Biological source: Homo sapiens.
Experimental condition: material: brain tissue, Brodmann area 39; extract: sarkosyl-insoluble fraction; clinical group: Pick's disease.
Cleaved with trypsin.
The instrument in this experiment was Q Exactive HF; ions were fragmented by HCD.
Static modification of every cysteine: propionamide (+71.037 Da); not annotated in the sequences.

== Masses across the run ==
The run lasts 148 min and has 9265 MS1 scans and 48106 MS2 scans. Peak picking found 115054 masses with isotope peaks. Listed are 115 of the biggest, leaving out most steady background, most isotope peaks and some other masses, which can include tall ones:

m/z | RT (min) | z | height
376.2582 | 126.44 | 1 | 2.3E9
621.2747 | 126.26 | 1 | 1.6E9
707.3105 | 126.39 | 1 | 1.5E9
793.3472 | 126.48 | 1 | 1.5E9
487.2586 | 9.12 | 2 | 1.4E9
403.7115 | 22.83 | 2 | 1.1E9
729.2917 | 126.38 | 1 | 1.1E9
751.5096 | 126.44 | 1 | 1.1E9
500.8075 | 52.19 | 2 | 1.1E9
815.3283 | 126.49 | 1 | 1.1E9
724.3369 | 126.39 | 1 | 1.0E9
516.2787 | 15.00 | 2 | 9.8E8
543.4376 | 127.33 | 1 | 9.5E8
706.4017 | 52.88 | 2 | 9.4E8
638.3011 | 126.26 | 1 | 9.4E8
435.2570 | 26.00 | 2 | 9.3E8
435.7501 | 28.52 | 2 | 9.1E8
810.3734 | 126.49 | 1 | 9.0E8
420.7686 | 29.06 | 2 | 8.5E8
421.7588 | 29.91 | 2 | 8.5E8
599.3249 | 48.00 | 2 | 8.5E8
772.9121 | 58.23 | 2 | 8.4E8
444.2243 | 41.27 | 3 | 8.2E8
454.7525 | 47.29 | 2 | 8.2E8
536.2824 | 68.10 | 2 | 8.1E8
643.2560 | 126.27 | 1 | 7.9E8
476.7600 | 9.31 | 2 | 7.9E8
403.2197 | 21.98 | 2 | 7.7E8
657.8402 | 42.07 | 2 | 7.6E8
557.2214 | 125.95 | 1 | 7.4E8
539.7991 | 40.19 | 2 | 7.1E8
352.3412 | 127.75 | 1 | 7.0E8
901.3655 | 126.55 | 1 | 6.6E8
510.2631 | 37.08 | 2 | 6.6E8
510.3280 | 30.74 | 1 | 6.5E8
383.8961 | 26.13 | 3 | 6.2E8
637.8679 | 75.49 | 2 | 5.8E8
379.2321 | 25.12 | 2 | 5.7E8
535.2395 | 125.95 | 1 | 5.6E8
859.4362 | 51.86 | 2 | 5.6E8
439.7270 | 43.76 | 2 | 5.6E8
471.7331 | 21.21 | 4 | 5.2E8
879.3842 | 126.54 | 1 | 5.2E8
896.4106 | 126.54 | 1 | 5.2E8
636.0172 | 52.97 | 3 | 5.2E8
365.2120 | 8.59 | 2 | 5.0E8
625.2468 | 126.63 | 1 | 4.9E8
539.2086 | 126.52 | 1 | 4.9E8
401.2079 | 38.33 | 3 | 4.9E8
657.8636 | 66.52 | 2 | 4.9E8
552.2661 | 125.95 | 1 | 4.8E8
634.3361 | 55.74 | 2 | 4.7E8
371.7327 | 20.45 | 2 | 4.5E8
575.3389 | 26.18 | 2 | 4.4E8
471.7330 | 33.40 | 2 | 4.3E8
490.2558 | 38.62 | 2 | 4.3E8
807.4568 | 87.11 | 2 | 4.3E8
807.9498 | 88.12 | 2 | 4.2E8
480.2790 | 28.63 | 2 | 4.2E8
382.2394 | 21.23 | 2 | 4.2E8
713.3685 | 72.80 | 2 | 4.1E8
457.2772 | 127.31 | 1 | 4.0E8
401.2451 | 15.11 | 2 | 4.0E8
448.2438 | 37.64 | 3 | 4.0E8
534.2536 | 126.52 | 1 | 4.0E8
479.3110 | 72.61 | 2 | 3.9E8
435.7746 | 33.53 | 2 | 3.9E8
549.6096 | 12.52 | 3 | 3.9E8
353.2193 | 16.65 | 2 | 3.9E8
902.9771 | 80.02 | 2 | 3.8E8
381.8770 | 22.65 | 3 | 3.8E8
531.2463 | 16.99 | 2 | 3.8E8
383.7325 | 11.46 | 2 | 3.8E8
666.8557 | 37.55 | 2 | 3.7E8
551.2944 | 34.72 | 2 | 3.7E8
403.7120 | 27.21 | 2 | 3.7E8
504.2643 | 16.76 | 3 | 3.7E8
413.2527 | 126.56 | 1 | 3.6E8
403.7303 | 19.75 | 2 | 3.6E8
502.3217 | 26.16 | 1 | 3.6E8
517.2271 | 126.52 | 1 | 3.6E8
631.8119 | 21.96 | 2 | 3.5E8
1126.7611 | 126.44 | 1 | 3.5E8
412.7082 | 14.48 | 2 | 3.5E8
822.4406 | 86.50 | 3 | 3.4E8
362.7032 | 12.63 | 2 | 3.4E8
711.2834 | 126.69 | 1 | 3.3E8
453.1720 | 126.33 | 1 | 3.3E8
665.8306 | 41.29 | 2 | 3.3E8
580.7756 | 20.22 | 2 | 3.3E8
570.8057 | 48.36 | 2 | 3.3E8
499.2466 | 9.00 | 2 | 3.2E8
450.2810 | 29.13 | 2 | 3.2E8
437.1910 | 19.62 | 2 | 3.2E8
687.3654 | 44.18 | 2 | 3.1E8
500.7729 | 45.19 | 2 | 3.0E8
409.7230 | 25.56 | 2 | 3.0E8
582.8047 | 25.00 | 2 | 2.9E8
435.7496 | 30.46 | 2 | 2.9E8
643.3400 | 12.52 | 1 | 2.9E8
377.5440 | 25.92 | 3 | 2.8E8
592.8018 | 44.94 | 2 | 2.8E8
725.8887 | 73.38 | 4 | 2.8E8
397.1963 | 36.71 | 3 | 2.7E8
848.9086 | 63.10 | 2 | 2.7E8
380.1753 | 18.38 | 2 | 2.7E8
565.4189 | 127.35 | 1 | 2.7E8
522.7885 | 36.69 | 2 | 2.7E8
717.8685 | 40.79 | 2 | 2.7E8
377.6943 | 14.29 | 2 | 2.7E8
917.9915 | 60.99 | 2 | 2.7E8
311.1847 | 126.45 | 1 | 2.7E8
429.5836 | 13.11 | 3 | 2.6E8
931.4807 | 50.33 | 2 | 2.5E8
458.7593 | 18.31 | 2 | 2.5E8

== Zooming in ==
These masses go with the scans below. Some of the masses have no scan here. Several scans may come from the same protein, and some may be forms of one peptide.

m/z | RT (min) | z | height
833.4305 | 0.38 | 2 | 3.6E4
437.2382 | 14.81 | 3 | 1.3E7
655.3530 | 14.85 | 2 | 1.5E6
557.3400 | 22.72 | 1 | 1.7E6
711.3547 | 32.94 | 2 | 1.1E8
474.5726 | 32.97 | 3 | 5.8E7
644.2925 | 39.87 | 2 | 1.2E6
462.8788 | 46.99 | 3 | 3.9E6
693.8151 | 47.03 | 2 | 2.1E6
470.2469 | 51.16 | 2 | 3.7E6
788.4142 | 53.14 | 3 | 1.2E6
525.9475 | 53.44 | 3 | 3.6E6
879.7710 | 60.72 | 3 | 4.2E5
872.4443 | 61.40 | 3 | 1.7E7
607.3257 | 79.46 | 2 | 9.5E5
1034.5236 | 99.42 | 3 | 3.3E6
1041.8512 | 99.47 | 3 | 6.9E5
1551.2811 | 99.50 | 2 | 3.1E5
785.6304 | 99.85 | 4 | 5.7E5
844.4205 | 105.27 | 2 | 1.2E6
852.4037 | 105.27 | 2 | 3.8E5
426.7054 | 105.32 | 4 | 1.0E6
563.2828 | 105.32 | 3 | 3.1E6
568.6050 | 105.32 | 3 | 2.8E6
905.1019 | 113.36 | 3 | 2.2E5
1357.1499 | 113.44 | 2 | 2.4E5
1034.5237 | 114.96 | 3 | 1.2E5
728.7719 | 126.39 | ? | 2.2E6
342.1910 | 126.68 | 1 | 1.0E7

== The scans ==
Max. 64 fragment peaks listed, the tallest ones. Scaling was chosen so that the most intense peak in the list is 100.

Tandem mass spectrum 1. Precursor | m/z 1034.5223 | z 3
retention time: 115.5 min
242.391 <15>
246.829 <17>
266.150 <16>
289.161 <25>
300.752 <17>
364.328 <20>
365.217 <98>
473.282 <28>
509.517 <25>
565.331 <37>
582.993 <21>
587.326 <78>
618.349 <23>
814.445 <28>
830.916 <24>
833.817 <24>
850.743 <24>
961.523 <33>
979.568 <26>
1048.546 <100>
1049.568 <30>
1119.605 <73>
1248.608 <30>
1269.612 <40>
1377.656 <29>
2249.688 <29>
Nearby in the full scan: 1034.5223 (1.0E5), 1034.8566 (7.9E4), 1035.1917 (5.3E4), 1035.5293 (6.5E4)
Fragment matches: 289.161: y2 +NR | 473.282: y4 +AI | 587.326: y5 +N | 814.445: y7 +NL | 961.523: y8 +F | 1048.546: y9 +S | 1119.605: y10 +A | 1377.656: y12 +EE | 565.331: b6 | 266.150: int. PPA | 365.217: int. VPPA
Leading candidate: TVPPAVPGVTFLSGGQSEEEASFNLNAINR
Estimated probability: 0.90
Protein: Fructose-bisphosphate aldolase C (ALDOC, P09972)

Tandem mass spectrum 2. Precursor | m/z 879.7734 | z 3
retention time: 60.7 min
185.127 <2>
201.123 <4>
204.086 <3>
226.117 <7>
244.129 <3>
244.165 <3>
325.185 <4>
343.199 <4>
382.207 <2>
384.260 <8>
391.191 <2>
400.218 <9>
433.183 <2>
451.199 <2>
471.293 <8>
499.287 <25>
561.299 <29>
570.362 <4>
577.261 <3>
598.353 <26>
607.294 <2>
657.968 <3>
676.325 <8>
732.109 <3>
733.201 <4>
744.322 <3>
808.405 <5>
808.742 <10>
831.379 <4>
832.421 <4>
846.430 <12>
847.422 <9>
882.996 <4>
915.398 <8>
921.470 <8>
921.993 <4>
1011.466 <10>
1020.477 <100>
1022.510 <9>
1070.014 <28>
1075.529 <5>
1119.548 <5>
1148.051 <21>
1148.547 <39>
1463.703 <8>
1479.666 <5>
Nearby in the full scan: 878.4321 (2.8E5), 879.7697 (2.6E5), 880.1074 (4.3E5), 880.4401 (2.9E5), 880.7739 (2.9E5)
Fragment matches: 391.191: y3 +SER | 561.299: y5 +GL | 676.325: y6 +D | 846.430: y8 +GL | 1075.529: y10 +TQ | 1463.703: y14 | 915.398: y18++ | 1020.477: y20++ +PL | 1070.014: y21++ +V | 1119.548: y22++ +V | 1148.051: y23++ +G | 808.405: y24+++ +K | 343.199: b3 +VDK | 400.218: b4 +G | 499.287: b5 +V | 598.353: b6 +V | 832.421: b17++ | 244.129: y4-NH3++ | 1011.466: y20-H2O++ | 325.185: b3-H2O | 382.207: b4-H2O | 471.293: a5 | 570.362: a6 | 185.127: int. LA | 201.123: int. LS | 384.260: int. KGVV | 577.261: int. PLAGTD(na) | 808.742: y24+++ M+1 | 1148.547: y23++ M+1
Leading candidate: VDKGVVPLAGTDGETTTQGLDGLSER with a sodium ion in place of a proton (+21.982 Da); the site is not settled
Estimated probability: 0.40
Protein: Fructose-bisphosphate aldolase C (ALDOC, P09972), if the peptide is right

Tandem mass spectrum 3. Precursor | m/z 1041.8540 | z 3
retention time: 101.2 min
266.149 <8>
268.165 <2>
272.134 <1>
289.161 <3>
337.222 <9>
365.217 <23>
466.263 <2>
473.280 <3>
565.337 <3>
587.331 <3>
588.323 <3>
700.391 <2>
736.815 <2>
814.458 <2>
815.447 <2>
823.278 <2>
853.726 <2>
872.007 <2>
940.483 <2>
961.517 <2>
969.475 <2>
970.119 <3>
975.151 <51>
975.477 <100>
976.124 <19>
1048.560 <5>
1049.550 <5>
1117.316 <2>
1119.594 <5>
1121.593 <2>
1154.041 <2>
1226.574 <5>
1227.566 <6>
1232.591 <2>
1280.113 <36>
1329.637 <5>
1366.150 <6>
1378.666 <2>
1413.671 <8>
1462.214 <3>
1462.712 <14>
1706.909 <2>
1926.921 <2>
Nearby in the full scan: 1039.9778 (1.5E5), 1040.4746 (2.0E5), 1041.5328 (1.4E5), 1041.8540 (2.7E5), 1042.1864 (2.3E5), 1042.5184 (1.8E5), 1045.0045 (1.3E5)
Fragment matches: 289.161: y2 +NR | 473.280: y4 +AI | 587.331: y5 +N | 814.458: y7 +NL | 961.517: y8 +F | 1048.560: y9 +S | 1119.594: y10 +A | 1280.113: y24++ | 1329.637: y25++ +V | 1413.671: y27++ +PA | 1462.214: y28++ +P | 975.151: y28+++ | 466.263: b5 | 565.337: b6 +V | 272.134: y2-NH3 | 266.149: int. PPA | 268.165: int. PAV | 365.217: int. VPPA | 975.477: y28+++ M+1
Leading candidate: TVPPAVPGVTFLSGGQSEEEASFNLNAINR with a sodium ion in place of a proton (+21.982 Da); the site is not settled
Estimated probability: 0.40
Protein: Fructose-bisphosphate aldolase C (ALDOC, P09972), if the peptide is right

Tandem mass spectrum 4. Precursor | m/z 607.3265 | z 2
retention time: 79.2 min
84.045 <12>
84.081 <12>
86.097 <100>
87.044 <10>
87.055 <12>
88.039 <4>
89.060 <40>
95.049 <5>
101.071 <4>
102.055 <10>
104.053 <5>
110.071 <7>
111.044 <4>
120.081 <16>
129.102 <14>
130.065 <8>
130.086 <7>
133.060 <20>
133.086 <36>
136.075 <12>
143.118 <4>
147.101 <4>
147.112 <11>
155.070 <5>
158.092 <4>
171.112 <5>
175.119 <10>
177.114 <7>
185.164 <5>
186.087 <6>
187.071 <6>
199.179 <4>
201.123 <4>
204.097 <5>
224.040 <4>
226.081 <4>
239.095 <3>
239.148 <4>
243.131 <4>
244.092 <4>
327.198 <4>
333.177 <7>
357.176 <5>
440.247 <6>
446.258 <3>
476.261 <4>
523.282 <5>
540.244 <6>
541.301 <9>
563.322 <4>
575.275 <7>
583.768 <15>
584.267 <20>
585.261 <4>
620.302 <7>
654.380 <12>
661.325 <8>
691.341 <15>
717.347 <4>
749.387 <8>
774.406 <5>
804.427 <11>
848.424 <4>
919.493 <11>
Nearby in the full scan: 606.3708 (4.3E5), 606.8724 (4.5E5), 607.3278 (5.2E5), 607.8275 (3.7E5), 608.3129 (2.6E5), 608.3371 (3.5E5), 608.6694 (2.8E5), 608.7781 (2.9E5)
Fragment matches: 133.060: y1 +N | 204.097: y2 +A | 357.176: b4 | 541.301: b6 +LA | 654.380: b7 +I | 186.087: y2-H2O | 187.071: y2-NH3 | 523.282: b6-H2O | 171.112: a2 | 440.247: int. PSALA | 84.045: immonium E-H2O | 86.097: immonium L/I | 87.055: immonium N | 102.055: immonium E
Leading candidate: TPSALAILENAN
Estimated probability: 0.70
Protein: Fructose-bisphosphate aldolase C (ALDOC, P09972), if the peptide is right

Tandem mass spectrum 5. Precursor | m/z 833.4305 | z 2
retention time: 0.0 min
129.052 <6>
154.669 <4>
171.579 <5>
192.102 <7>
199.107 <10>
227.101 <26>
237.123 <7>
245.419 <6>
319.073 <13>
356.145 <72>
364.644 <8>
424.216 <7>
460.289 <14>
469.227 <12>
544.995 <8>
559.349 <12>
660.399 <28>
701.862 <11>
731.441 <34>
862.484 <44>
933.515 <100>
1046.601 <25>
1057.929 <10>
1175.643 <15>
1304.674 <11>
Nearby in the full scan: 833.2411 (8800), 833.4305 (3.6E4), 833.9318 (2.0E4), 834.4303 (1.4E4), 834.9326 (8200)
Fragment matches: 460.289: y4 | 559.349: y5 +V | 660.399: y6 +T | 731.441: y7 +A | 862.484: y8 +M | 933.515: y9 +A | 1046.601: y10 +I | 1175.643: y11 +E | 1304.674: y12 +E | 237.123: a2 | 199.107: int. TP | 227.101: int. PE | 356.145: int. PEE | 469.227: int. PEEI
Leading candidate: YTPEEIAMATVTALR
Estimated probability: 0.99
Protein: Fructose-bisphosphate aldolase C (ALDOC, P09972)

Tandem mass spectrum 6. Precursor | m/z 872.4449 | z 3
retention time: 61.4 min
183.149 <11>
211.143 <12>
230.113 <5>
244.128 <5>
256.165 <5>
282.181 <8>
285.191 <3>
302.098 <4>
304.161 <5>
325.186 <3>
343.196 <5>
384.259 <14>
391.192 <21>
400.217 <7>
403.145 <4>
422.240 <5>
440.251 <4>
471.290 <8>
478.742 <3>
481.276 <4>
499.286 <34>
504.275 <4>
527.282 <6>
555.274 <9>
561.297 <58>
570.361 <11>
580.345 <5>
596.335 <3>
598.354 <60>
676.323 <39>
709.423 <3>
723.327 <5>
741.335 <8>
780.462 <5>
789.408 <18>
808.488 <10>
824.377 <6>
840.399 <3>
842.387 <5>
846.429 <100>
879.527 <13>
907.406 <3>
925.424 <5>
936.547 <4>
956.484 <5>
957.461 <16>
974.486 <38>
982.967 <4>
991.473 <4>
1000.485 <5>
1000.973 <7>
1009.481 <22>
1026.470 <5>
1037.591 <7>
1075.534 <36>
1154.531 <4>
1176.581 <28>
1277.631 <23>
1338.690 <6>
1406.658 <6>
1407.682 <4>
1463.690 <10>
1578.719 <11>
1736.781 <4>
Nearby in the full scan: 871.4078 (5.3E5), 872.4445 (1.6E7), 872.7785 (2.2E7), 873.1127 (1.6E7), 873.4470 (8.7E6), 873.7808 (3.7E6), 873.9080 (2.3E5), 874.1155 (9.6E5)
Fragment matches: 304.161: y2 +ER | 391.192: y3 +S | 504.275: y4 +L | 561.297: y5 +G | 676.323: y6 +D | 789.408: y7 +L | 846.429: y8 +G | 974.486: y9 +Q | 1075.534: y10 +T | 1176.581: y11 +T | 1277.631: y12 +T | 1406.658: y13 +E | 1463.690: y14 +G | 1578.719: y15 +D | 1736.781: y17 +GT | 1009.481: y20++ +PLA | 343.196: b3 +VDK | 400.217: b4 +G | 499.286: b5 +V | 598.354: b6 +V | 808.488: b8 +PL | 879.527: b9 +A | 936.547: b10 +G | 1037.591: b11 +T | 1338.690: b14 +DGE | 244.128: y4-NH3++ | 956.484: y9-H2O | 957.461: y9-NH3 | 478.742: y9-H2O++ | 1000.485: y20-H2O++ | 1000.973: y20-NH3++ | 325.186: b3-H2O | 481.276: b5-H2O | 580.345: b6-H2O | 471.290: a5 | 570.361: a6 | 183.149: int. PL-CO | 211.143: int. PL | 230.113: int. TQ | 256.165: int. GVV | 282.181: int. PLA | 285.191: int. KGV | 302.098: int. DGE | 384.259: int. KGVV | 403.145: int. TDGE | 440.251: int. PLAGT | 555.274: int. PLAGTD
Leading candidate: VDKGVVPLAGTDGETTTQGLDGLSER
Estimated probability: 0.99
Protein: Fructose-bisphosphate aldolase C (ALDOC, P09972)

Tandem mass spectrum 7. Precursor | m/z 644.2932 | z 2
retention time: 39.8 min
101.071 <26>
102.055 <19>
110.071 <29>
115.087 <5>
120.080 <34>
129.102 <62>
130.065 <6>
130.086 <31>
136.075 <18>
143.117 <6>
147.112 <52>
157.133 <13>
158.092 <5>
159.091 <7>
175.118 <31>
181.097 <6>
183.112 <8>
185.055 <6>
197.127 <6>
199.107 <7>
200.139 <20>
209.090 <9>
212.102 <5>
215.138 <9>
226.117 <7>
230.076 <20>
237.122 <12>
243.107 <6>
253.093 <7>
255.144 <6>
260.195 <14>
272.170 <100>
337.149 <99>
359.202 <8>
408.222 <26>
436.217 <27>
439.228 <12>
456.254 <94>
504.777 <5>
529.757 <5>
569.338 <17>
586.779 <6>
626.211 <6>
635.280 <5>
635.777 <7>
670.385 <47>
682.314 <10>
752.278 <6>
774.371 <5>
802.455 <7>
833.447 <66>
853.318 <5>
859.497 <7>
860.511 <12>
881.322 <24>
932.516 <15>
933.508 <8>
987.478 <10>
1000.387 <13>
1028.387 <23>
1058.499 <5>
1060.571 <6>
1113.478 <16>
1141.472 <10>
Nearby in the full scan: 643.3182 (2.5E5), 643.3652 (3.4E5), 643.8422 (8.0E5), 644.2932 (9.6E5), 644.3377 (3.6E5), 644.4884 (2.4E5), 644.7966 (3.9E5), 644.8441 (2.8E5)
Fragment matches: 147.112: y1 +K | 260.195: y2 +I | 987.478: y9 | 1058.499: y10 +A | 529.757: y10++ | 586.779: y11++ +N | 230.076: b2 +DN | 752.278: b8 | 881.322: b9 +E | 1028.387: b10 +F | 1141.472: b11 +I | 129.102: y1-H2O | 130.086: y1-NH3 | 1000.387: a10 | 1113.478: a11 | 635.280: precursor-H2O++ | 635.777: precursor-NH3++ | 243.107: int. NAG | 102.055: immonium E | 120.080: immonium F
Leading candidate: DNAGAATEEFIK with a sodium ion in place of a proton (+21.982 Da); the site is not settled
Estimated probability: 0.90
Protein: Fructose-bisphosphate aldolase C (ALDOC, P09972)

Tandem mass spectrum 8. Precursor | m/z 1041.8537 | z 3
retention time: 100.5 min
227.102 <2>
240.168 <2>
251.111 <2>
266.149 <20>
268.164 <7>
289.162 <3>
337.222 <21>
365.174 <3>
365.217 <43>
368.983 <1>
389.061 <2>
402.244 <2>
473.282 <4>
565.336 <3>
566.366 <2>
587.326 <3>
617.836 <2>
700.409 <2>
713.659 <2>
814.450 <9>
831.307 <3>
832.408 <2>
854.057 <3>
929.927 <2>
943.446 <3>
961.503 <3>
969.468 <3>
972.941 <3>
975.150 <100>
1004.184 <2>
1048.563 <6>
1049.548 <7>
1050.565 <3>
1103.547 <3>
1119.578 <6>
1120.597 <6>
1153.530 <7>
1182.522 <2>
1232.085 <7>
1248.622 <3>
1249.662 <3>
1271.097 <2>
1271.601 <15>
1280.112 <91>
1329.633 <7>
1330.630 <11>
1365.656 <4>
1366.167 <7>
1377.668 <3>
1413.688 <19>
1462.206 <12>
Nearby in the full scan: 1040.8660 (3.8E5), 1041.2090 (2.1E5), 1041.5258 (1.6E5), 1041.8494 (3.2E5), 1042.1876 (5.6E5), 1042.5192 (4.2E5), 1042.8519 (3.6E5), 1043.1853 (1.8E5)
Against scan 1, this peptide measures about 21.99 Da heavier. Recurring here: that scan's b6, y2, y4, y5, y7, y8, y9 and y12.
Fragment matches: 289.162: y2 +NR | 402.244: y3 +I | 473.282: y4 +A | 587.326: y5 +N | 700.409: y6 +L | 814.450: y7 +N | 961.503: y8 +F | 1048.563: y9 +S | 1119.578: y10 +A | 1248.622: y11 +E | 1377.668: y12 +E | 972.941: y18++ | 1153.530: y21++ +TFL | 1280.112: y24++ +PGV | 1329.633: y25++ +V | 1413.688: y27++ +PA | 1462.206: y28++ +P | 565.336: b6 | 1271.097: y24-H2O++ | 1271.601: y24-NH3++ | 266.149: int. PPA | 268.164: int. PAV | 365.217: int. VPPA
Leading candidate: TVPPAVPGVTFLSGGQSEEEASFNLNAINR with a sodium ion in place of a proton (+21.982 Da) (unlocalised)
Estimated probability: 0.90
Protein: Fructose-bisphosphate aldolase C (ALDOC, P09972)

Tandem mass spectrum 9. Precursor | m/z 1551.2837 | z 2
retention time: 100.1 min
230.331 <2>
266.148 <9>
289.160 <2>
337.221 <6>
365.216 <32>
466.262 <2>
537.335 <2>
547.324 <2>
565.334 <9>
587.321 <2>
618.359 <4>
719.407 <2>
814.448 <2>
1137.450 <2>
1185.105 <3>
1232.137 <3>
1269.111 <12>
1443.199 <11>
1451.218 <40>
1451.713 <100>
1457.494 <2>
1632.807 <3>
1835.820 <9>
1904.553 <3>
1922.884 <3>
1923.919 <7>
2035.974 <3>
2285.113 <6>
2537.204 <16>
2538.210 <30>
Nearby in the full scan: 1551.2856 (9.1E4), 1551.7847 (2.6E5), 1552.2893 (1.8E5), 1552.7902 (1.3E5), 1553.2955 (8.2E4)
The same neutral mass as scan 1, at another charge, but 15 min earlier. Shared peaks include scan 1's b6, y2, y5 and y7.
Fragment matches: 289.160: y2 +NR | 587.321: y5 +NAI | 814.448: y7 +NL | 1835.820: y17 | 1922.884: y18 +S | 2035.974: y19 +L | 2537.204: y24 | 1269.111: y24++ | 1451.218: y28++ | 466.262: b5 | 565.334: b6 +V | 719.407: b8 +PG | 547.324: b6-H2O | 537.335: a6 | 266.148: int. PPA | 365.216: int. VPPA | 1451.713: y28++ M+1 | 2538.210: y24 M+1
Leading candidate: TVPPAVPGVTFLSGGQSEEEASFNLNAINR
Estimated probability: 0.90
Protein: Fructose-bisphosphate aldolase C (ALDOC, P09972)

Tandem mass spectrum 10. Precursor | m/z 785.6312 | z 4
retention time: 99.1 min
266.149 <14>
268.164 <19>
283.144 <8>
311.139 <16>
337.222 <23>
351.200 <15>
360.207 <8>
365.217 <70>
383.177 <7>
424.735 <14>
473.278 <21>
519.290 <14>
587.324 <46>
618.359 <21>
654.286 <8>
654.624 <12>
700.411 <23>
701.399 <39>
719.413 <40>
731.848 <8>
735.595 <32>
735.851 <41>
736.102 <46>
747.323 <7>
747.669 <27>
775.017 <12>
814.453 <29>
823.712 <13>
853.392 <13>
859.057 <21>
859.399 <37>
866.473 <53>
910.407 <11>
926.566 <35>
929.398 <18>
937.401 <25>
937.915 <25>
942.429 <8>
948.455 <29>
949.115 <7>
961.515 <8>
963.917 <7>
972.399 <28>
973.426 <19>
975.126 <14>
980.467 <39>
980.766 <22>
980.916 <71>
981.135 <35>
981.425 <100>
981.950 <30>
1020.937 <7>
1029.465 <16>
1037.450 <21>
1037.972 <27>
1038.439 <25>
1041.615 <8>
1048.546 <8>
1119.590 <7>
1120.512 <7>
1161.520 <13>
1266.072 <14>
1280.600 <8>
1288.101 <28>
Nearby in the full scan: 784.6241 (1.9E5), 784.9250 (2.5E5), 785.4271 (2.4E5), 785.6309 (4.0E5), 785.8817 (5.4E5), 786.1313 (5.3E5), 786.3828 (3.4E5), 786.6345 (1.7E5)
Fragment matches: 473.278: y4 | 587.324: y5 +N | 700.411: y6 +L | 814.453: y7 +N | 961.515: y8 +F | 1048.546: y9 +S | 1119.590: y10 +A | 937.401: y17++ | 980.916: y18++ +S | 1037.450: y19++ +L | 1161.520: y21++ +TF | 1288.101: y24++ +PGV | 735.595: y28++++ | 719.413: b8 | 972.399: y18-NH3++ | 701.399: b8-H2O | 266.149: int. PPA | 268.164: int. PAV | 365.217: int. VPPA | 519.290: int. PPAVPG | 735.851: y28++++ M+1 | 736.102: y28++++ M+2 | 981.425: y18++ M+1
Leading candidate: TVPPAVPGVTFLSGGQSEEEASFNLNAINR with a calcium ion in place of two protons (+37.947 Da); the site is not settled
Estimated probability: 0.40
Protein: Fructose-bisphosphate aldolase C (ALDOC, P09972), if the peptide is right

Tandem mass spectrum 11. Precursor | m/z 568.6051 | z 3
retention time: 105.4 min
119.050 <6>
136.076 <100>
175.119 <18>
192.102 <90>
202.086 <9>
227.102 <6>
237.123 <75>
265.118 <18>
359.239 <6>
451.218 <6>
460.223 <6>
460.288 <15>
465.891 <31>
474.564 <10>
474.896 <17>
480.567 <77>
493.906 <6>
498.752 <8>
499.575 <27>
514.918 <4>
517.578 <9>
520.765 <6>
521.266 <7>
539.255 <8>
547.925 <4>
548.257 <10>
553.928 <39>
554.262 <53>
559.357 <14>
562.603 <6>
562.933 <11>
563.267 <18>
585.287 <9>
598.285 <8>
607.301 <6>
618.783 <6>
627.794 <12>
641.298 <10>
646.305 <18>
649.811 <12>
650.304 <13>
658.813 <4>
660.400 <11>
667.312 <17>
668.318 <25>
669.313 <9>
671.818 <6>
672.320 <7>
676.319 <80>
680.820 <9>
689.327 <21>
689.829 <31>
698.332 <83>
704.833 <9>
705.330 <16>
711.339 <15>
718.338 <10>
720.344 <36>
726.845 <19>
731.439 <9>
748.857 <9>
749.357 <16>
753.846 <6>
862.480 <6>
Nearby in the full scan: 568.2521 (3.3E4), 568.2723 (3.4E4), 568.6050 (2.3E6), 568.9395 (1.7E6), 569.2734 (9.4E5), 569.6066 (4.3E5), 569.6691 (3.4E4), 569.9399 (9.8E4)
Compared with scan 5, this peptide measures about 37.95 Da heavier. The peaks in common include scan 5's y4, y5, y6, y7 and y8.
Fragment matches: 175.119: y1 +R | 359.239: y3 +AL | 460.288: y4 +T | 559.357: y5 +V | 660.400: y6 +T | 731.439: y7 +A | 862.480: y8 +M | 607.301: y11++ +E(ca)IA | 671.818: y12++ +E | 720.344: y13++ +P | 480.567: y13+++ | 265.118: b2 +YT | 598.285: y11-H2O++ | 711.339: y13-H2O++ | 237.123: a2 | 562.603: precursor-H2O+++ | 562.933: precursor-NH3+++ | 136.076: immonium Y | 563.267: precursor-NH3+++ M+1 | 672.320: y12++ M+1
Leading candidate: YTPEEIAMATVTALR plus a calcium ion in place of two protons (+37.947 Da), site not determined
Estimated probability: 0.90
Protein: Fructose-bisphosphate aldolase C (ALDOC, P09972)

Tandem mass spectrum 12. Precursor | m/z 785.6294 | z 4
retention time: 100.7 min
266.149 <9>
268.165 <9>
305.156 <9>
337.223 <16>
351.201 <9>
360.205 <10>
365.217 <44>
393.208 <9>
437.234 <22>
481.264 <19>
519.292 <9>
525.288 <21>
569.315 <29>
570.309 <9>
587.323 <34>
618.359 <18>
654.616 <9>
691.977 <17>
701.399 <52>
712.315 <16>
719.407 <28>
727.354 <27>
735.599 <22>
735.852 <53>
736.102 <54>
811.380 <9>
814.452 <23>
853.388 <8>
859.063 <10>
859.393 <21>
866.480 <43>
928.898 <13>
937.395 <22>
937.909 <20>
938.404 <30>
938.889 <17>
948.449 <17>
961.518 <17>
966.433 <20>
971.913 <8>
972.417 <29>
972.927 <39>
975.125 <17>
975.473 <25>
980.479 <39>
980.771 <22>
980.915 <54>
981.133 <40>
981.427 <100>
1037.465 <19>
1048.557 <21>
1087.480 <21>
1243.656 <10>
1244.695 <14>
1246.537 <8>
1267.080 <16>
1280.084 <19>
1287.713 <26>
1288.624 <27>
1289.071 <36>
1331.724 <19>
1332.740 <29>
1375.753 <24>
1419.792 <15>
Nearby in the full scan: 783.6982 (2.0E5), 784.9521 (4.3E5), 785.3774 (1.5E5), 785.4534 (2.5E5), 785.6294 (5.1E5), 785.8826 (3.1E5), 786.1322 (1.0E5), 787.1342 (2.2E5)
Fragment matches: 587.323: y5 | 814.452: y7 +NL | 961.518: y8 +F | 481.264: y8++ | 1048.557: y9 +S | 937.395: y17++ | 980.915: y18++ +S | 1037.465: y19++ +L | 735.599: y28++++ | 719.407: b8 | 928.898: y17-NH3++ | 971.913: y18-H2O++ | 701.399: b8-H2O | 266.149: int. PPA | 268.165: int. PAV | 365.217: int. VPPA | 519.292: int. PPAVPG | 735.852: y28++++ M+1 | 736.102: y28++++ M+2
Leading candidate: TVPPAVPGVTFLSGGQSEEEASFNLNAINR with a calcium ion in place of two protons (+37.947 Da) (unlocalised)
Estimated probability: 0.40
Protein: Fructose-bisphosphate aldolase C (ALDOC, P09972), if the peptide is right

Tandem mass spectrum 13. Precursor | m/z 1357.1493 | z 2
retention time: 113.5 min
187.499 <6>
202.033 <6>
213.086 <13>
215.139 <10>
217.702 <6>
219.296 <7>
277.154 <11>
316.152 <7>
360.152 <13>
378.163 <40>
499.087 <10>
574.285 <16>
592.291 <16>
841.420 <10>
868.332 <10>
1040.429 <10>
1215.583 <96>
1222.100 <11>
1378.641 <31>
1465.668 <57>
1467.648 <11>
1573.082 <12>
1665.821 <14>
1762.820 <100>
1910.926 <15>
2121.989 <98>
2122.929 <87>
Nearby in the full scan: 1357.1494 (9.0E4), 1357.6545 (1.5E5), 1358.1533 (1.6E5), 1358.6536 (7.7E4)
Fragment matches: 841.420: y7 | 1215.583: y10 +PNY | 1378.641: y11 +Y | 1465.668: y12 +S | 1762.820: y15 +PSL | 2121.989: y18 +PDF | 378.163: b3 +VDY | 592.291: b5 +LT | 360.152: b3-H2O | 574.285: b5-H2O | 213.086: int. PD | 215.139: int. LT | 277.154: int. YL
Leading candidate: VDYLTPDFPSLSYPNYYTLMTGR
Estimated probability: 0.90
Protein: Glycerophosphocholine cholinephosphodiesterase ENPP6 (ENPP6, Q6UWR7)

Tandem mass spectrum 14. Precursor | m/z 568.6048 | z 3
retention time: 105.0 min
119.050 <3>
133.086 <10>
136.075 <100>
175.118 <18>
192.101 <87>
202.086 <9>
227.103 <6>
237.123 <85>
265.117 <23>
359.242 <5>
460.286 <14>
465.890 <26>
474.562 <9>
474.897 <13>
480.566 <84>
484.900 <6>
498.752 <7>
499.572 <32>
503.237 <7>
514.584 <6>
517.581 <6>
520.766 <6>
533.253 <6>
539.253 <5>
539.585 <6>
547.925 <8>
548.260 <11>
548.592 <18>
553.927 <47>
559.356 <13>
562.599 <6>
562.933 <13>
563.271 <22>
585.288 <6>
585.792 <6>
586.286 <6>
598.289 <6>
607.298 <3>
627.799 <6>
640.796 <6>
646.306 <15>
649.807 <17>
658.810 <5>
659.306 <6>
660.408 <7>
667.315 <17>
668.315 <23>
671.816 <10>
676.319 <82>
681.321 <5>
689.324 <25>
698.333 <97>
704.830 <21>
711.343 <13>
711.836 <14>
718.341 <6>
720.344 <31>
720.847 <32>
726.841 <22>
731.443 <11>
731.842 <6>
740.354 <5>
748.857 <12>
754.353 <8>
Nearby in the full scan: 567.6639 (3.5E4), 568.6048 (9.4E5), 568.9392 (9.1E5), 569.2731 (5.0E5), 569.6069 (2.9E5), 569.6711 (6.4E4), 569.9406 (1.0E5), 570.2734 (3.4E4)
The same precursor as scan 11 and at about the same time. The peaks in common include that scan's y4, y5, y6, y7, y11++, y12++, y13++ and y13+++.
Fragment matches: 175.118: y1 +R | 359.242: y3 +AL | 460.286: y4 +T | 559.356: y5 +V | 660.408: y6 +T | 731.443: y7 +A | 607.298: y11++ | 671.816: y12++ +E | 720.344: y13++ +P | 480.566: y13+++ | 265.117: b2 +YT | 598.289: y11-H2O++ | 711.343: y13-H2O++ | 711.836: y13-NH3++ | 237.123: a2 | 562.599: precursor-H2O+++ | 562.933: precursor-NH3+++ | 136.075: immonium Y | 563.271: precursor-NH3+++ M+1 | 720.847: y13++ M+1
Leading candidate: YTPEEIAMATVTALR with a calcium ion in place of two protons (+37.947 Da); the site is not settled
Estimated probability: 0.90
Protein: Fructose-bisphosphate aldolase C (ALDOC, P09972)

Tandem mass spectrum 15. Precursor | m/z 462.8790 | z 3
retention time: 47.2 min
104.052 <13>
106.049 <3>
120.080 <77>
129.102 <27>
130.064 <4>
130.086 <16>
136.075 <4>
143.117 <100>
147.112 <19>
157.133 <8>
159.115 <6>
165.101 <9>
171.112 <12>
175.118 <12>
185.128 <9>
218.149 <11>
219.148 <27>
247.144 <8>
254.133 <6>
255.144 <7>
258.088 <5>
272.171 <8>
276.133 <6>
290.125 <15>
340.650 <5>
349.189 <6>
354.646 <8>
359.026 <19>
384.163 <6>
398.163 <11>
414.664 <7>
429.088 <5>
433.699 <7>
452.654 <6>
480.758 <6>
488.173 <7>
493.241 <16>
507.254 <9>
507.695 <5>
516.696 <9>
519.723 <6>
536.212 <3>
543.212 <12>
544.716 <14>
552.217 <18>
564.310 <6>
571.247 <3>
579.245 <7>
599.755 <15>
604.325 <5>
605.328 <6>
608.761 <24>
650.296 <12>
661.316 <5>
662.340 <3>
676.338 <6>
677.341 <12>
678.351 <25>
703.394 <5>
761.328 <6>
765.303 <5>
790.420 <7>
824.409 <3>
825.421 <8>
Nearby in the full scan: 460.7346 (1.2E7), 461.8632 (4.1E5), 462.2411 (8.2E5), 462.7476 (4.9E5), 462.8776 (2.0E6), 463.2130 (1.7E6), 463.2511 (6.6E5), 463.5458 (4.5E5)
Fragment matches: 147.112: y1 +K | 218.149: y2 +A | 349.189: y3 +M | 493.241: y5 +GS | 516.696: y10++ | 552.217: y11++ +A | 608.761: y12++ +L | 171.112: b2 +GI | 579.245: b6 | 129.102: y1-H2O | 130.086: y1-NH3 | 507.695: y10-H2O++ | 543.212: y11-H2O++ | 599.755: y12-H2O++ | 143.117: a2 | 104.052: immonium M
Leading candidate: GILAADESVGSMAK and a calcium ion in place of two protons (+37.947 Da), position not fixed by the fragments
Estimated probability: 0.90
Protein: Fructose-bisphosphate aldolase C (ALDOC, P09972)

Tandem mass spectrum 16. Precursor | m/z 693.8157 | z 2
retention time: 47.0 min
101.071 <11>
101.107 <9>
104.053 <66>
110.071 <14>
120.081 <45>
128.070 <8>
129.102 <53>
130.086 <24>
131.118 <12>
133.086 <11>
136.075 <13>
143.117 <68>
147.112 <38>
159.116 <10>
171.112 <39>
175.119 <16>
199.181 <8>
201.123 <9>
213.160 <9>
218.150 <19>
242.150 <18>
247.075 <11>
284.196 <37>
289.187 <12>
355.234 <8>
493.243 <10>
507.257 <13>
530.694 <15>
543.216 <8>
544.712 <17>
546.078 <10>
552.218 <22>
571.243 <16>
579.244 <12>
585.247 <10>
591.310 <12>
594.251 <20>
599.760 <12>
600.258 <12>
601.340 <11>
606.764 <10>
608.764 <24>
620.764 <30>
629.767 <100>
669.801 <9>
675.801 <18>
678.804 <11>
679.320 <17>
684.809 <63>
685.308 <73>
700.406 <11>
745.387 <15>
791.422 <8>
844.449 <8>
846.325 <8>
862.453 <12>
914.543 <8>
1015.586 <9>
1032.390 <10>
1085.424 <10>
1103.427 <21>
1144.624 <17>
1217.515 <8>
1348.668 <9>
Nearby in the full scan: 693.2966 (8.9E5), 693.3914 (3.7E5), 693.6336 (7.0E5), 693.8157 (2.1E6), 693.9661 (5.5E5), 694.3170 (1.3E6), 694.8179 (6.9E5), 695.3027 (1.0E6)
Same neutral mass as scan 15, in a different charge state and at about the same time. A modification may sit on another residue here, which would move the fragments between the two sites. Shared peaks include scan 15's b2, y1, y2, y5, y11++ and y12++.
Fragment matches: 147.112: y1 +K | 218.150: y2 +A | 493.243: y5 +GSM | 846.325: y8 +E(ca)SV | 1032.390: y10 +AD | 1103.427: y11 +A | 552.218: y11++ | 608.764: y12++ +L | 171.112: b2 +GI | 284.196: b3 +L | 355.234: b4 +A | 129.102: y1-H2O | 130.086: y1-NH3 | 201.123: y2-NH3 | 1085.424: y11-H2O | 543.216: y11-H2O++ | 599.760: y12-H2O++ | 143.117: a2 | 684.809: precursor-H2O++ | 685.308: precursor-NH3++ | 101.107: immonium K | 104.053: immonium M | 600.258: y12-H2O++ M+1
Leading candidate: GILAADESVGSMAK and a calcium ion in place of two protons (+37.947 Da), position not fixed by the fragments
Estimated probability: 0.90
Protein: Fructose-bisphosphate aldolase C (ALDOC, P09972)

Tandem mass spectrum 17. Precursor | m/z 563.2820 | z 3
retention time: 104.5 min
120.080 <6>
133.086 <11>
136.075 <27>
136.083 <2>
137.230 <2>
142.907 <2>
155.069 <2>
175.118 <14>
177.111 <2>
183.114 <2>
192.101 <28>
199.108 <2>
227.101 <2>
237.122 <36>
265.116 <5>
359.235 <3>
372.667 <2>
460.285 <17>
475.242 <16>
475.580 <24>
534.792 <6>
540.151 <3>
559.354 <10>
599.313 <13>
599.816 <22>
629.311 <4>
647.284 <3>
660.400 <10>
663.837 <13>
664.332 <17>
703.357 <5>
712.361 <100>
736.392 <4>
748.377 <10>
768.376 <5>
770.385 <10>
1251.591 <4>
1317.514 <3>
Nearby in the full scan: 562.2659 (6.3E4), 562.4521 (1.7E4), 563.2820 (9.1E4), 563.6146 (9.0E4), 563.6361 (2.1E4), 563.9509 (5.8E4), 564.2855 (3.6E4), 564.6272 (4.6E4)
Relative to scan 5, this peptide measures about 21.98 Da heavier. The peaks in common include scan 5's y4, y5 and y6.
Fragment matches: 175.118: y1 +R | 359.235: y3 +AL | 460.285: y4 +T | 559.354: y5 +V | 660.400: y6 +T | 599.313: y11++ | 663.837: y12++ +E | 712.361: y13++ +P | 475.242: y13+++ | 265.116: b2 +YT | 703.357: y13-H2O++ | 237.122: a2 | 199.108: int. TP | 227.101: int. PE | 136.075: immonium Y | 475.580: y13+++ M+1
Leading candidate: YTPEEIAMATVTALR + a sodium ion in place of a proton (+21.982 Da) (site open)
Estimated probability: 0.90
Protein: Fructose-bisphosphate aldolase C (ALDOC, P09972)

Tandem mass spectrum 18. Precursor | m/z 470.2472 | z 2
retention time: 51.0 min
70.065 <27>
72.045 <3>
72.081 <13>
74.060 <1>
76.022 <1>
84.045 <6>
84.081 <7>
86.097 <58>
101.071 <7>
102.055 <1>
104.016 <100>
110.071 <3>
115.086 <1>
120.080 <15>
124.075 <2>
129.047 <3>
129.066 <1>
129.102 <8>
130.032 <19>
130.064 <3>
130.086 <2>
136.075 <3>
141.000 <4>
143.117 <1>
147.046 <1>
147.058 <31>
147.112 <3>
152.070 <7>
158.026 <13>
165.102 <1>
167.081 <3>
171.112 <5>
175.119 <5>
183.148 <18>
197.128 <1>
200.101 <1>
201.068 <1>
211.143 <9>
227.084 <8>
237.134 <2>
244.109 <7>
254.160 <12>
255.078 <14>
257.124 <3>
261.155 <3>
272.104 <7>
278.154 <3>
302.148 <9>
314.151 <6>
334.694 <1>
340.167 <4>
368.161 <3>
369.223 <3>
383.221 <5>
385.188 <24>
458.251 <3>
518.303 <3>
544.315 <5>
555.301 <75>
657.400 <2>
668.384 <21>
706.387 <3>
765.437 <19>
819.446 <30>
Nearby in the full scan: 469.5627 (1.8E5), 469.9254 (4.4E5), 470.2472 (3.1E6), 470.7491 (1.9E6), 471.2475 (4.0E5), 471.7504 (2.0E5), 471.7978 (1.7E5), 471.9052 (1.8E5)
Fragment matches: 302.148: y2 +PW | 458.251: y3 +R | 555.301: y4 +P | 278.154: y4++ | 668.384: y5 +L | 334.694: y5++ | 765.437: y6 +P | 383.221: y6++ | 272.104: b2 +CP | 385.188: b3 +L | 147.058: a1 | 244.109: a2 | 183.148: int. PL-CO | 211.143: int. PL | 254.160: int. PR | 70.065: immonium P | 86.097: immonium L/I
Leading candidate: CPLPRPW
Estimated probability: 0.95
Protein: Fructose-bisphosphate aldolase C (ALDOC, P09972)

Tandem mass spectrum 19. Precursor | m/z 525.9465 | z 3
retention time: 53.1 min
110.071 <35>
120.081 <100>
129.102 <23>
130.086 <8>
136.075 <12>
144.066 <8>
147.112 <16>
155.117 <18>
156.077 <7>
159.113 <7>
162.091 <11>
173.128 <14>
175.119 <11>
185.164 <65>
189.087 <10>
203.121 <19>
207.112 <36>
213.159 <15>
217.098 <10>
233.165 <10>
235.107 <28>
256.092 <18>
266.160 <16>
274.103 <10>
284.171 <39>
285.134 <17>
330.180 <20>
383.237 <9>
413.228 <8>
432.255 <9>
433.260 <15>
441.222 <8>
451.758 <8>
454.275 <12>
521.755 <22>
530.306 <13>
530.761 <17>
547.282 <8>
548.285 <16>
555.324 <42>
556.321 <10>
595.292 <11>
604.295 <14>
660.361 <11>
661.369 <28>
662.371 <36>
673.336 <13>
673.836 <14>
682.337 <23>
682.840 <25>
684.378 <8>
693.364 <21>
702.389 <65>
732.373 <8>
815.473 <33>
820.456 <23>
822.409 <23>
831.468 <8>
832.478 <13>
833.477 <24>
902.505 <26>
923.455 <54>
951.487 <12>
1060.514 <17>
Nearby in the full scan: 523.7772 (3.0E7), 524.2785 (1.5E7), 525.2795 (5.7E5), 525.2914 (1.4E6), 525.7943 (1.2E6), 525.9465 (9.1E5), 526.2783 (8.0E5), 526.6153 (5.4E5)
Fragment matches: 175.119: y1 +R | 530.306: y5 | 693.364: y6 +Y | 822.409: y7 +E | 923.455: y8 +T | 1060.514: y9 +H | 530.761: y9++ | 604.295: y10++ +F | 682.337: y12++ +GV | 213.159: b2 +LV | 521.755: y9-H2O++ | 595.292: y10-H2O++ | 673.336: y12-H2O++ | 185.164: a2 | 441.222: int. GVFH | 110.071: immonium H | 120.081: immonium F | 136.075: immonium Y | 673.836: y12-H2O++ M+1 | 682.840: y12++ M+1
Leading candidate: LVGVFHTEYGALNR
Estimated probability: 0.99
Protein: Protein NipSnap homolog 3A (NIPSNAP3A, Q9UFN0)

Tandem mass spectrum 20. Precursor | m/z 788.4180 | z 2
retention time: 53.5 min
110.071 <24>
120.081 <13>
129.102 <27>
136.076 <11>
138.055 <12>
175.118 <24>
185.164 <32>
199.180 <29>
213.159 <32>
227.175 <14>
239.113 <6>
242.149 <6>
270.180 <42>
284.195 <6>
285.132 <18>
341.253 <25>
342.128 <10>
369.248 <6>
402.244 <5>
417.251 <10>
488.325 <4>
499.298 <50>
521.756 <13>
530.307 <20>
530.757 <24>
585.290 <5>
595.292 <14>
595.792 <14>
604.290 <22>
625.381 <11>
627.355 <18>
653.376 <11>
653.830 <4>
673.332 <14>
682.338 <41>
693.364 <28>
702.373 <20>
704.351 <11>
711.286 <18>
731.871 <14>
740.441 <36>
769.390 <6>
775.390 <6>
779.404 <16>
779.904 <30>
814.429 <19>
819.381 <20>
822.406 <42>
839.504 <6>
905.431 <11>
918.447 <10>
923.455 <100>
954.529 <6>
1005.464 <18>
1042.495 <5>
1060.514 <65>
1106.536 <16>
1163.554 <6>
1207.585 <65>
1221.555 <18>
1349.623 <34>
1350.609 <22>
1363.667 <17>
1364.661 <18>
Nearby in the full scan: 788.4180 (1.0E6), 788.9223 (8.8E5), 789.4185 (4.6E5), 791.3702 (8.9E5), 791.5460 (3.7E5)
Same neutral mass as scan 19, in a different charge state and at about the same time. The peaks in common include that scan's y5, y6, y7, y8, y9, y9++, y10++ and y12++.
Fragment matches: 175.118: y1 +R | 402.244: y3 +LN | 530.307: y5 +GA | 693.364: y6 +Y | 822.406: y7 +E | 923.455: y8 +T | 1060.514: y9 +H | 530.757: y9++ | 1207.585: y10 +F | 604.290: y10++ | 653.830: y11++ +V | 1363.667: y12 +G | 682.338: y12++ | 731.871: y13++ +V | 213.159: b2 +LV | 270.180: b3 +G | 369.248: b4 +V | 653.376: b6 +FH | 1042.495: y9-H2O | 521.756: y9-H2O++ | 595.292: y10-H2O++ | 673.332: y12-H2O++ | 185.164: a2 | 341.253: a4 | 625.381: a6 | 779.404: precursor-H2O++ | 779.904: precursor-NH3++ | 239.113: int. HT | 242.149: int. GAL | 285.132: int. FH | 110.071: immonium H | 120.081: immonium F | 136.076: immonium Y | 595.792: y10-H2O++ M+1 | 1364.661: y12 M+1
Leading candidate: LVGVFHTEYGALNR
Estimated probability: 0.99
Protein: Protein NipSnap homolog 3A (NIPSNAP3A, Q9UFN0)
Probable second peptide in the scan: VKEESQLPGTGGPEDVLQPVQR (3+), giving 499.298: y4 | 627.355: y5 | 740.441: y6 | 814.429: b7 | 839.504: y7 | 954.529: y8

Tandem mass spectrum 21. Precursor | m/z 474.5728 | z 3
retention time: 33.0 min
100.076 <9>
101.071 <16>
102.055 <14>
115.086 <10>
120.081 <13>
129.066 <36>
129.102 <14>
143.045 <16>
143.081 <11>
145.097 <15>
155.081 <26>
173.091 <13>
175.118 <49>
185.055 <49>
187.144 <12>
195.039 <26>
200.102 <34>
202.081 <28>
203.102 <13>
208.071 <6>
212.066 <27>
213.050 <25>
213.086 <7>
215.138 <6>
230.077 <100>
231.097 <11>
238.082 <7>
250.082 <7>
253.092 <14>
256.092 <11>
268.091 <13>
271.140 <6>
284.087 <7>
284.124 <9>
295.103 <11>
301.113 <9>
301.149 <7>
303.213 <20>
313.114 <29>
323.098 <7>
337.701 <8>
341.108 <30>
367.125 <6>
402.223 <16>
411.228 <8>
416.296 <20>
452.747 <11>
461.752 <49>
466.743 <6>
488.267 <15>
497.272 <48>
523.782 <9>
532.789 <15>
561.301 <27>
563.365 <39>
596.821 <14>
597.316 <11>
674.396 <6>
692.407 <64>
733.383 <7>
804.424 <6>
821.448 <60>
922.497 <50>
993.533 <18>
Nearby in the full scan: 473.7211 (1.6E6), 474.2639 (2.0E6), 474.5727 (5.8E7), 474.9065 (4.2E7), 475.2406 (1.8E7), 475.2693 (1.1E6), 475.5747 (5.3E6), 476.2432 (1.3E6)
Fragment matches: 175.118: y1 +R | 303.213: y2 +K | 416.296: y3 +I | 563.365: y4 +F | 692.407: y5 +E | 821.448: y6 +E | 411.228: y6++ | 922.497: y7 +T | 461.752: y7++ | 993.533: y8 +A | 497.272: y8++ | 532.789: y9++ +A | 561.301: y10++ +G | 596.821: y11++ +A | 230.077: b2 +DN | 301.113: b3 +A | 674.396: y5-H2O | 337.701: y5-H2O++ | 804.424: y6-NH3 | 402.223: y6-H2O++ | 452.747: y7-H2O++ | 488.267: y8-H2O++ | 523.782: y9-H2O++ | 212.066: b2-H2O | 213.050: b2-NH3 | 284.087: b3-NH3 | 341.108: b4-NH3 | 202.081: a2 | 101.071: int. AG-CO | 115.086: int. AA-CO | 129.066: int. AG | 143.081: int. AA | 145.097: int. AT-CO | 155.081: int. AT-H2O | 173.091: int. AT | 200.102: int. AGA | 203.102: int. TE-CO | 213.086: int. TE-H2O | 231.097: int. TE | 271.140: int. AGAA | 301.149: int. GAAT | 102.055: immonium E | 120.081: immonium F
Leading candidate: DNAGAATEEFIKR
Estimated probability: 0.99
Protein: Fructose-bisphosphate aldolase C (ALDOC, P09972)

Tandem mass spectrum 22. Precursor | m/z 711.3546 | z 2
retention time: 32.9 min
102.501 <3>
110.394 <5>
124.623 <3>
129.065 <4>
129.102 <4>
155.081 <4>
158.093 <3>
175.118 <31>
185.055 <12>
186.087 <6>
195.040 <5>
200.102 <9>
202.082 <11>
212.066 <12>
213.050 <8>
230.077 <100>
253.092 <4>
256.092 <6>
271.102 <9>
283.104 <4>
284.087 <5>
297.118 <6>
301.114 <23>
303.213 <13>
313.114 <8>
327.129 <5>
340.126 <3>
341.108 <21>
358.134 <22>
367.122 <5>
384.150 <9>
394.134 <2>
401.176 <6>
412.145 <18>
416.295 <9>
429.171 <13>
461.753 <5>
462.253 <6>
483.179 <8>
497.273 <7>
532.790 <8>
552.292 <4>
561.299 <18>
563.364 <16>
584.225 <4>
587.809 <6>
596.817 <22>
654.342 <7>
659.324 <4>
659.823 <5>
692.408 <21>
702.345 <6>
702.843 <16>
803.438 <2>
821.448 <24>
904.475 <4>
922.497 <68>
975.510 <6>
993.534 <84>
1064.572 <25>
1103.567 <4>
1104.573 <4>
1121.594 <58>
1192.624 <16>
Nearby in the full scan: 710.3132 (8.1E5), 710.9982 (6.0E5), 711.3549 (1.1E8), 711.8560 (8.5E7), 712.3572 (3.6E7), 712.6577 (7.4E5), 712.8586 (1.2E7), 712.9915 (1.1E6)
Same neutral mass as scan 21, in a different charge state and at about the same time. Shared peaks include that scan's y6, y7, y7++, y8, y8++, y9++, y10++ and y11++.
Fragment matches: 175.118: y1 +R | 303.213: y2 +K | 416.295: y3 +I | 563.364: y4 +F | 692.408: y5 +E | 821.448: y6 +E | 922.497: y7 +T | 461.753: y7++ | 993.534: y8 +A | 497.273: y8++ | 1064.572: y9 +A | 532.790: y9++ | 1121.594: y10 +G | 561.299: y10++ | 1192.624: y11 +A | 596.817: y11++ | 230.077: b2 +DN | 301.114: b3 +A | 358.134: b4 +G | 429.171: b5 +A | 158.093: y1-NH3 | 803.438: y6-H2O | 1104.573: y10-NH3 | 552.292: y10-H2O++ | 587.809: y11-H2O++ | 212.066: b2-H2O | 213.050: b2-NH3 | 283.104: b3-H2O | 284.087: b3-NH3 | 340.126: b4-H2O | 341.108: b4-NH3 | 412.145: b5-NH3 | 483.179: b6-NH3 | 584.225: b7-NH3 | 202.082: a2 | 401.176: a5 | 702.345: precursor-H2O++ | 702.843: precursor-NH3++ | 129.065: int. AG | 186.087: int. NA | 200.102: int. AGA | 462.253: y7++ M+1
Leading candidate: DNAGAATEEFIKR
Estimated probability: 0.98
Protein: Fructose-bisphosphate aldolase C (ALDOC, P09972)

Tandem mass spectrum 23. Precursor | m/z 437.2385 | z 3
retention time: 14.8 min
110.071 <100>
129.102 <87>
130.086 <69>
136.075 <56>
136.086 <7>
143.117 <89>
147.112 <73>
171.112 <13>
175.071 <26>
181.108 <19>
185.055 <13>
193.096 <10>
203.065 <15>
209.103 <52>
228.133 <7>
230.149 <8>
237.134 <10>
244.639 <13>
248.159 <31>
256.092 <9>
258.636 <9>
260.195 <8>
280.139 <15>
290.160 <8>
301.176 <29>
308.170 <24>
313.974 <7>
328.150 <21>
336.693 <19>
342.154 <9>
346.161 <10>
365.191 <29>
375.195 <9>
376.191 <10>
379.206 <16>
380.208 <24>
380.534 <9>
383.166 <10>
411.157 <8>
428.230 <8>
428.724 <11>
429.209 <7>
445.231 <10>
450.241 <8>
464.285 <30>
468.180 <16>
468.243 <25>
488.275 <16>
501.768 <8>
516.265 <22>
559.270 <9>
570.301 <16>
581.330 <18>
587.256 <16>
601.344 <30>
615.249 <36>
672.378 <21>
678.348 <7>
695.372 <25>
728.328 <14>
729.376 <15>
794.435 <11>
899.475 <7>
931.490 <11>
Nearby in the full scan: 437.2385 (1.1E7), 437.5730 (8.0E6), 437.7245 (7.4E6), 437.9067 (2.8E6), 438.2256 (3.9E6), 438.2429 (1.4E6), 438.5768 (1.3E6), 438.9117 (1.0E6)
Fragment matches: 147.112: y1 +K | 248.159: y2 +T | 468.243: y4 +GY | 581.330: y5 +L | 695.372: y6 +N | 794.435: y7 +V | 931.490: y8 +H | 501.768: y9++ +A | 570.301: y10++ +H | 380.534: y10+++ | 171.112: b2 +AV | 308.170: b3 +H | 379.206: b4 +A | 516.265: b5 +H | 258.636: b5++ | 729.376: b7 +VN | 365.191: b7++ | 899.475: b9 +LG | 450.241: b9++ | 129.102: y1-H2O | 130.086: y1-NH3 | 230.149: y2-H2O | 678.348: y6-NH3 | 290.160: b3-H2O | 143.117: a2 | 181.108: int. HA-CO | 209.103: int. HA | 228.133: int. NL | 237.134: int. VH | 346.161: int. HAH | 445.231: int. VHAH | 110.071: immonium H | 136.075: immonium Y
Leading candidate: AVHAHVNLGYTK
Estimated probability: 0.99
Protein: Protein NipSnap homolog 3A (NIPSNAP3A, Q9UFN0)
Probable second peptide in the scan: DSAHGFLK (2+), giving 203.065: b2 | 260.195: y2 | 411.157: b4 | 464.285: y4 | 468.180: b5 | 601.344: y5 | 615.249: b6 | 672.378: y6 | 728.328: b7

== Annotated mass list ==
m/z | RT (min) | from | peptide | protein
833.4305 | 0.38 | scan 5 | YTPEEIAMATVTALR | ALDOC
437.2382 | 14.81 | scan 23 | AVHAHVNLGYTK | NIPSNAP3A
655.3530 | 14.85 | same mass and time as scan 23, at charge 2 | AVHAHVNLGYTK | NIPSNAP3A
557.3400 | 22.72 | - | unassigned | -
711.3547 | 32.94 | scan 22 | DNAGAATEEFIKR | ALDOC
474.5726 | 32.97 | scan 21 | DNAGAATEEFIKR | ALDOC
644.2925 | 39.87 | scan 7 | DNAGAATEEFIK with a sodium ion in place of a proton (+21.982 Da); the site is not settled | ALDOC
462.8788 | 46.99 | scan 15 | GILAADESVGSMAK with a calcium ion in place of two protons (+37.947 Da); the site is not settled | ALDOC
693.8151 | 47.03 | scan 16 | GILAADESVGSMAK, carrying a calcium ion in place of two protons (+37.947 Da) at an undetermined site | ALDOC
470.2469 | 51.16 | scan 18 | CPLPRPW | ALDOC
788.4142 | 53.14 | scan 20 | LVGVFHTEYGALNR | NIPSNAP3A
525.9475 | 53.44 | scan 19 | LVGVFHTEYGALNR | NIPSNAP3A
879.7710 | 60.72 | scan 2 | VDKGVVPLAGTDGETTTQGLDGLSER with a sodium ion in place of a proton (+21.982 Da); the site is not settled (only a guess) | ALDOC, if the peptide is right
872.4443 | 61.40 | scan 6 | VDKGVVPLAGTDGETTTQGLDGLSER | ALDOC
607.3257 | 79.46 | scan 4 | TPSALAILENAN (uncertain) | ALDOC, if the peptide is right
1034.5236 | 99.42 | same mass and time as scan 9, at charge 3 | TVPPAVPGVTFLSGGQSEEEASFNLNAINR | ALDOC
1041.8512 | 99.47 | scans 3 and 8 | TVPPAVPGVTFLSGGQSEEEASFNLNAINR, carrying a sodium ion in place of a proton (+21.982 Da) at an undetermined site | ALDOC
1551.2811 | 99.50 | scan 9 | TVPPAVPGVTFLSGGQSEEEASFNLNAINR | ALDOC
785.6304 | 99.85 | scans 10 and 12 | TVPPAVPGVTFLSGGQSEEEASFNLNAINR with a calcium ion in place of two protons (+37.947 Da) (unlocalised) (only a guess) | ALDOC, if the peptide is right
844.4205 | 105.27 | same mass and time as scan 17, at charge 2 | YTPEEIAMATVTALR and a sodium ion in place of a proton (+21.982 Da), position not fixed by the fragments | ALDOC
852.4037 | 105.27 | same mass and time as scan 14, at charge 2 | YTPEEIAMATVTALR + a calcium ion in place of two protons (+37.947 Da) (site open) | ALDOC
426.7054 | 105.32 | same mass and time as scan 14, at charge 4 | YTPEEIAMATVTALR + a calcium ion in place of two protons (+37.947 Da) (site open) | ALDOC
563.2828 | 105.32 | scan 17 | YTPEEIAMATVTALR, carrying a sodium ion in place of a proton (+21.982 Da) at an undetermined site | ALDOC
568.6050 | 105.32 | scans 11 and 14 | YTPEEIAMATVTALR with a calcium ion in place of two protons (+37.947 Da); the site is not settled | ALDOC
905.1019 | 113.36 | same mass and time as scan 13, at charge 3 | VDYLTPDFPSLSYPNYYTLMTGR | ENPP6
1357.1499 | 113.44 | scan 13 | VDYLTPDFPSLSYPNYYTLMTGR | ENPP6
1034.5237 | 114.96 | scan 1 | TVPPAVPGVTFLSGGQSEEEASFNLNAINR | ALDOC
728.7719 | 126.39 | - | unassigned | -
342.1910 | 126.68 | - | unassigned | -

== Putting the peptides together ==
- Scans 1, 5, 6, 7, 8, 9, 11, 14, 15, 16, 17, 18, 21 and 22: 7 peptides of Fructose-bisphosphate aldolase C (ALDOC, P09972). These scans cover residues 29-42, 109-134, 244-258, 260-296 and 319-331 of its 364 residues. Scans 2, 3, 4, 10 and 12 may belong here too.
- Scans 19, 20 and 23: 2 peptides of Protein NipSnap homolog 3A (NIPSNAP3A, Q9UFN0). These scans cover residues 168-193 of its 247 residues.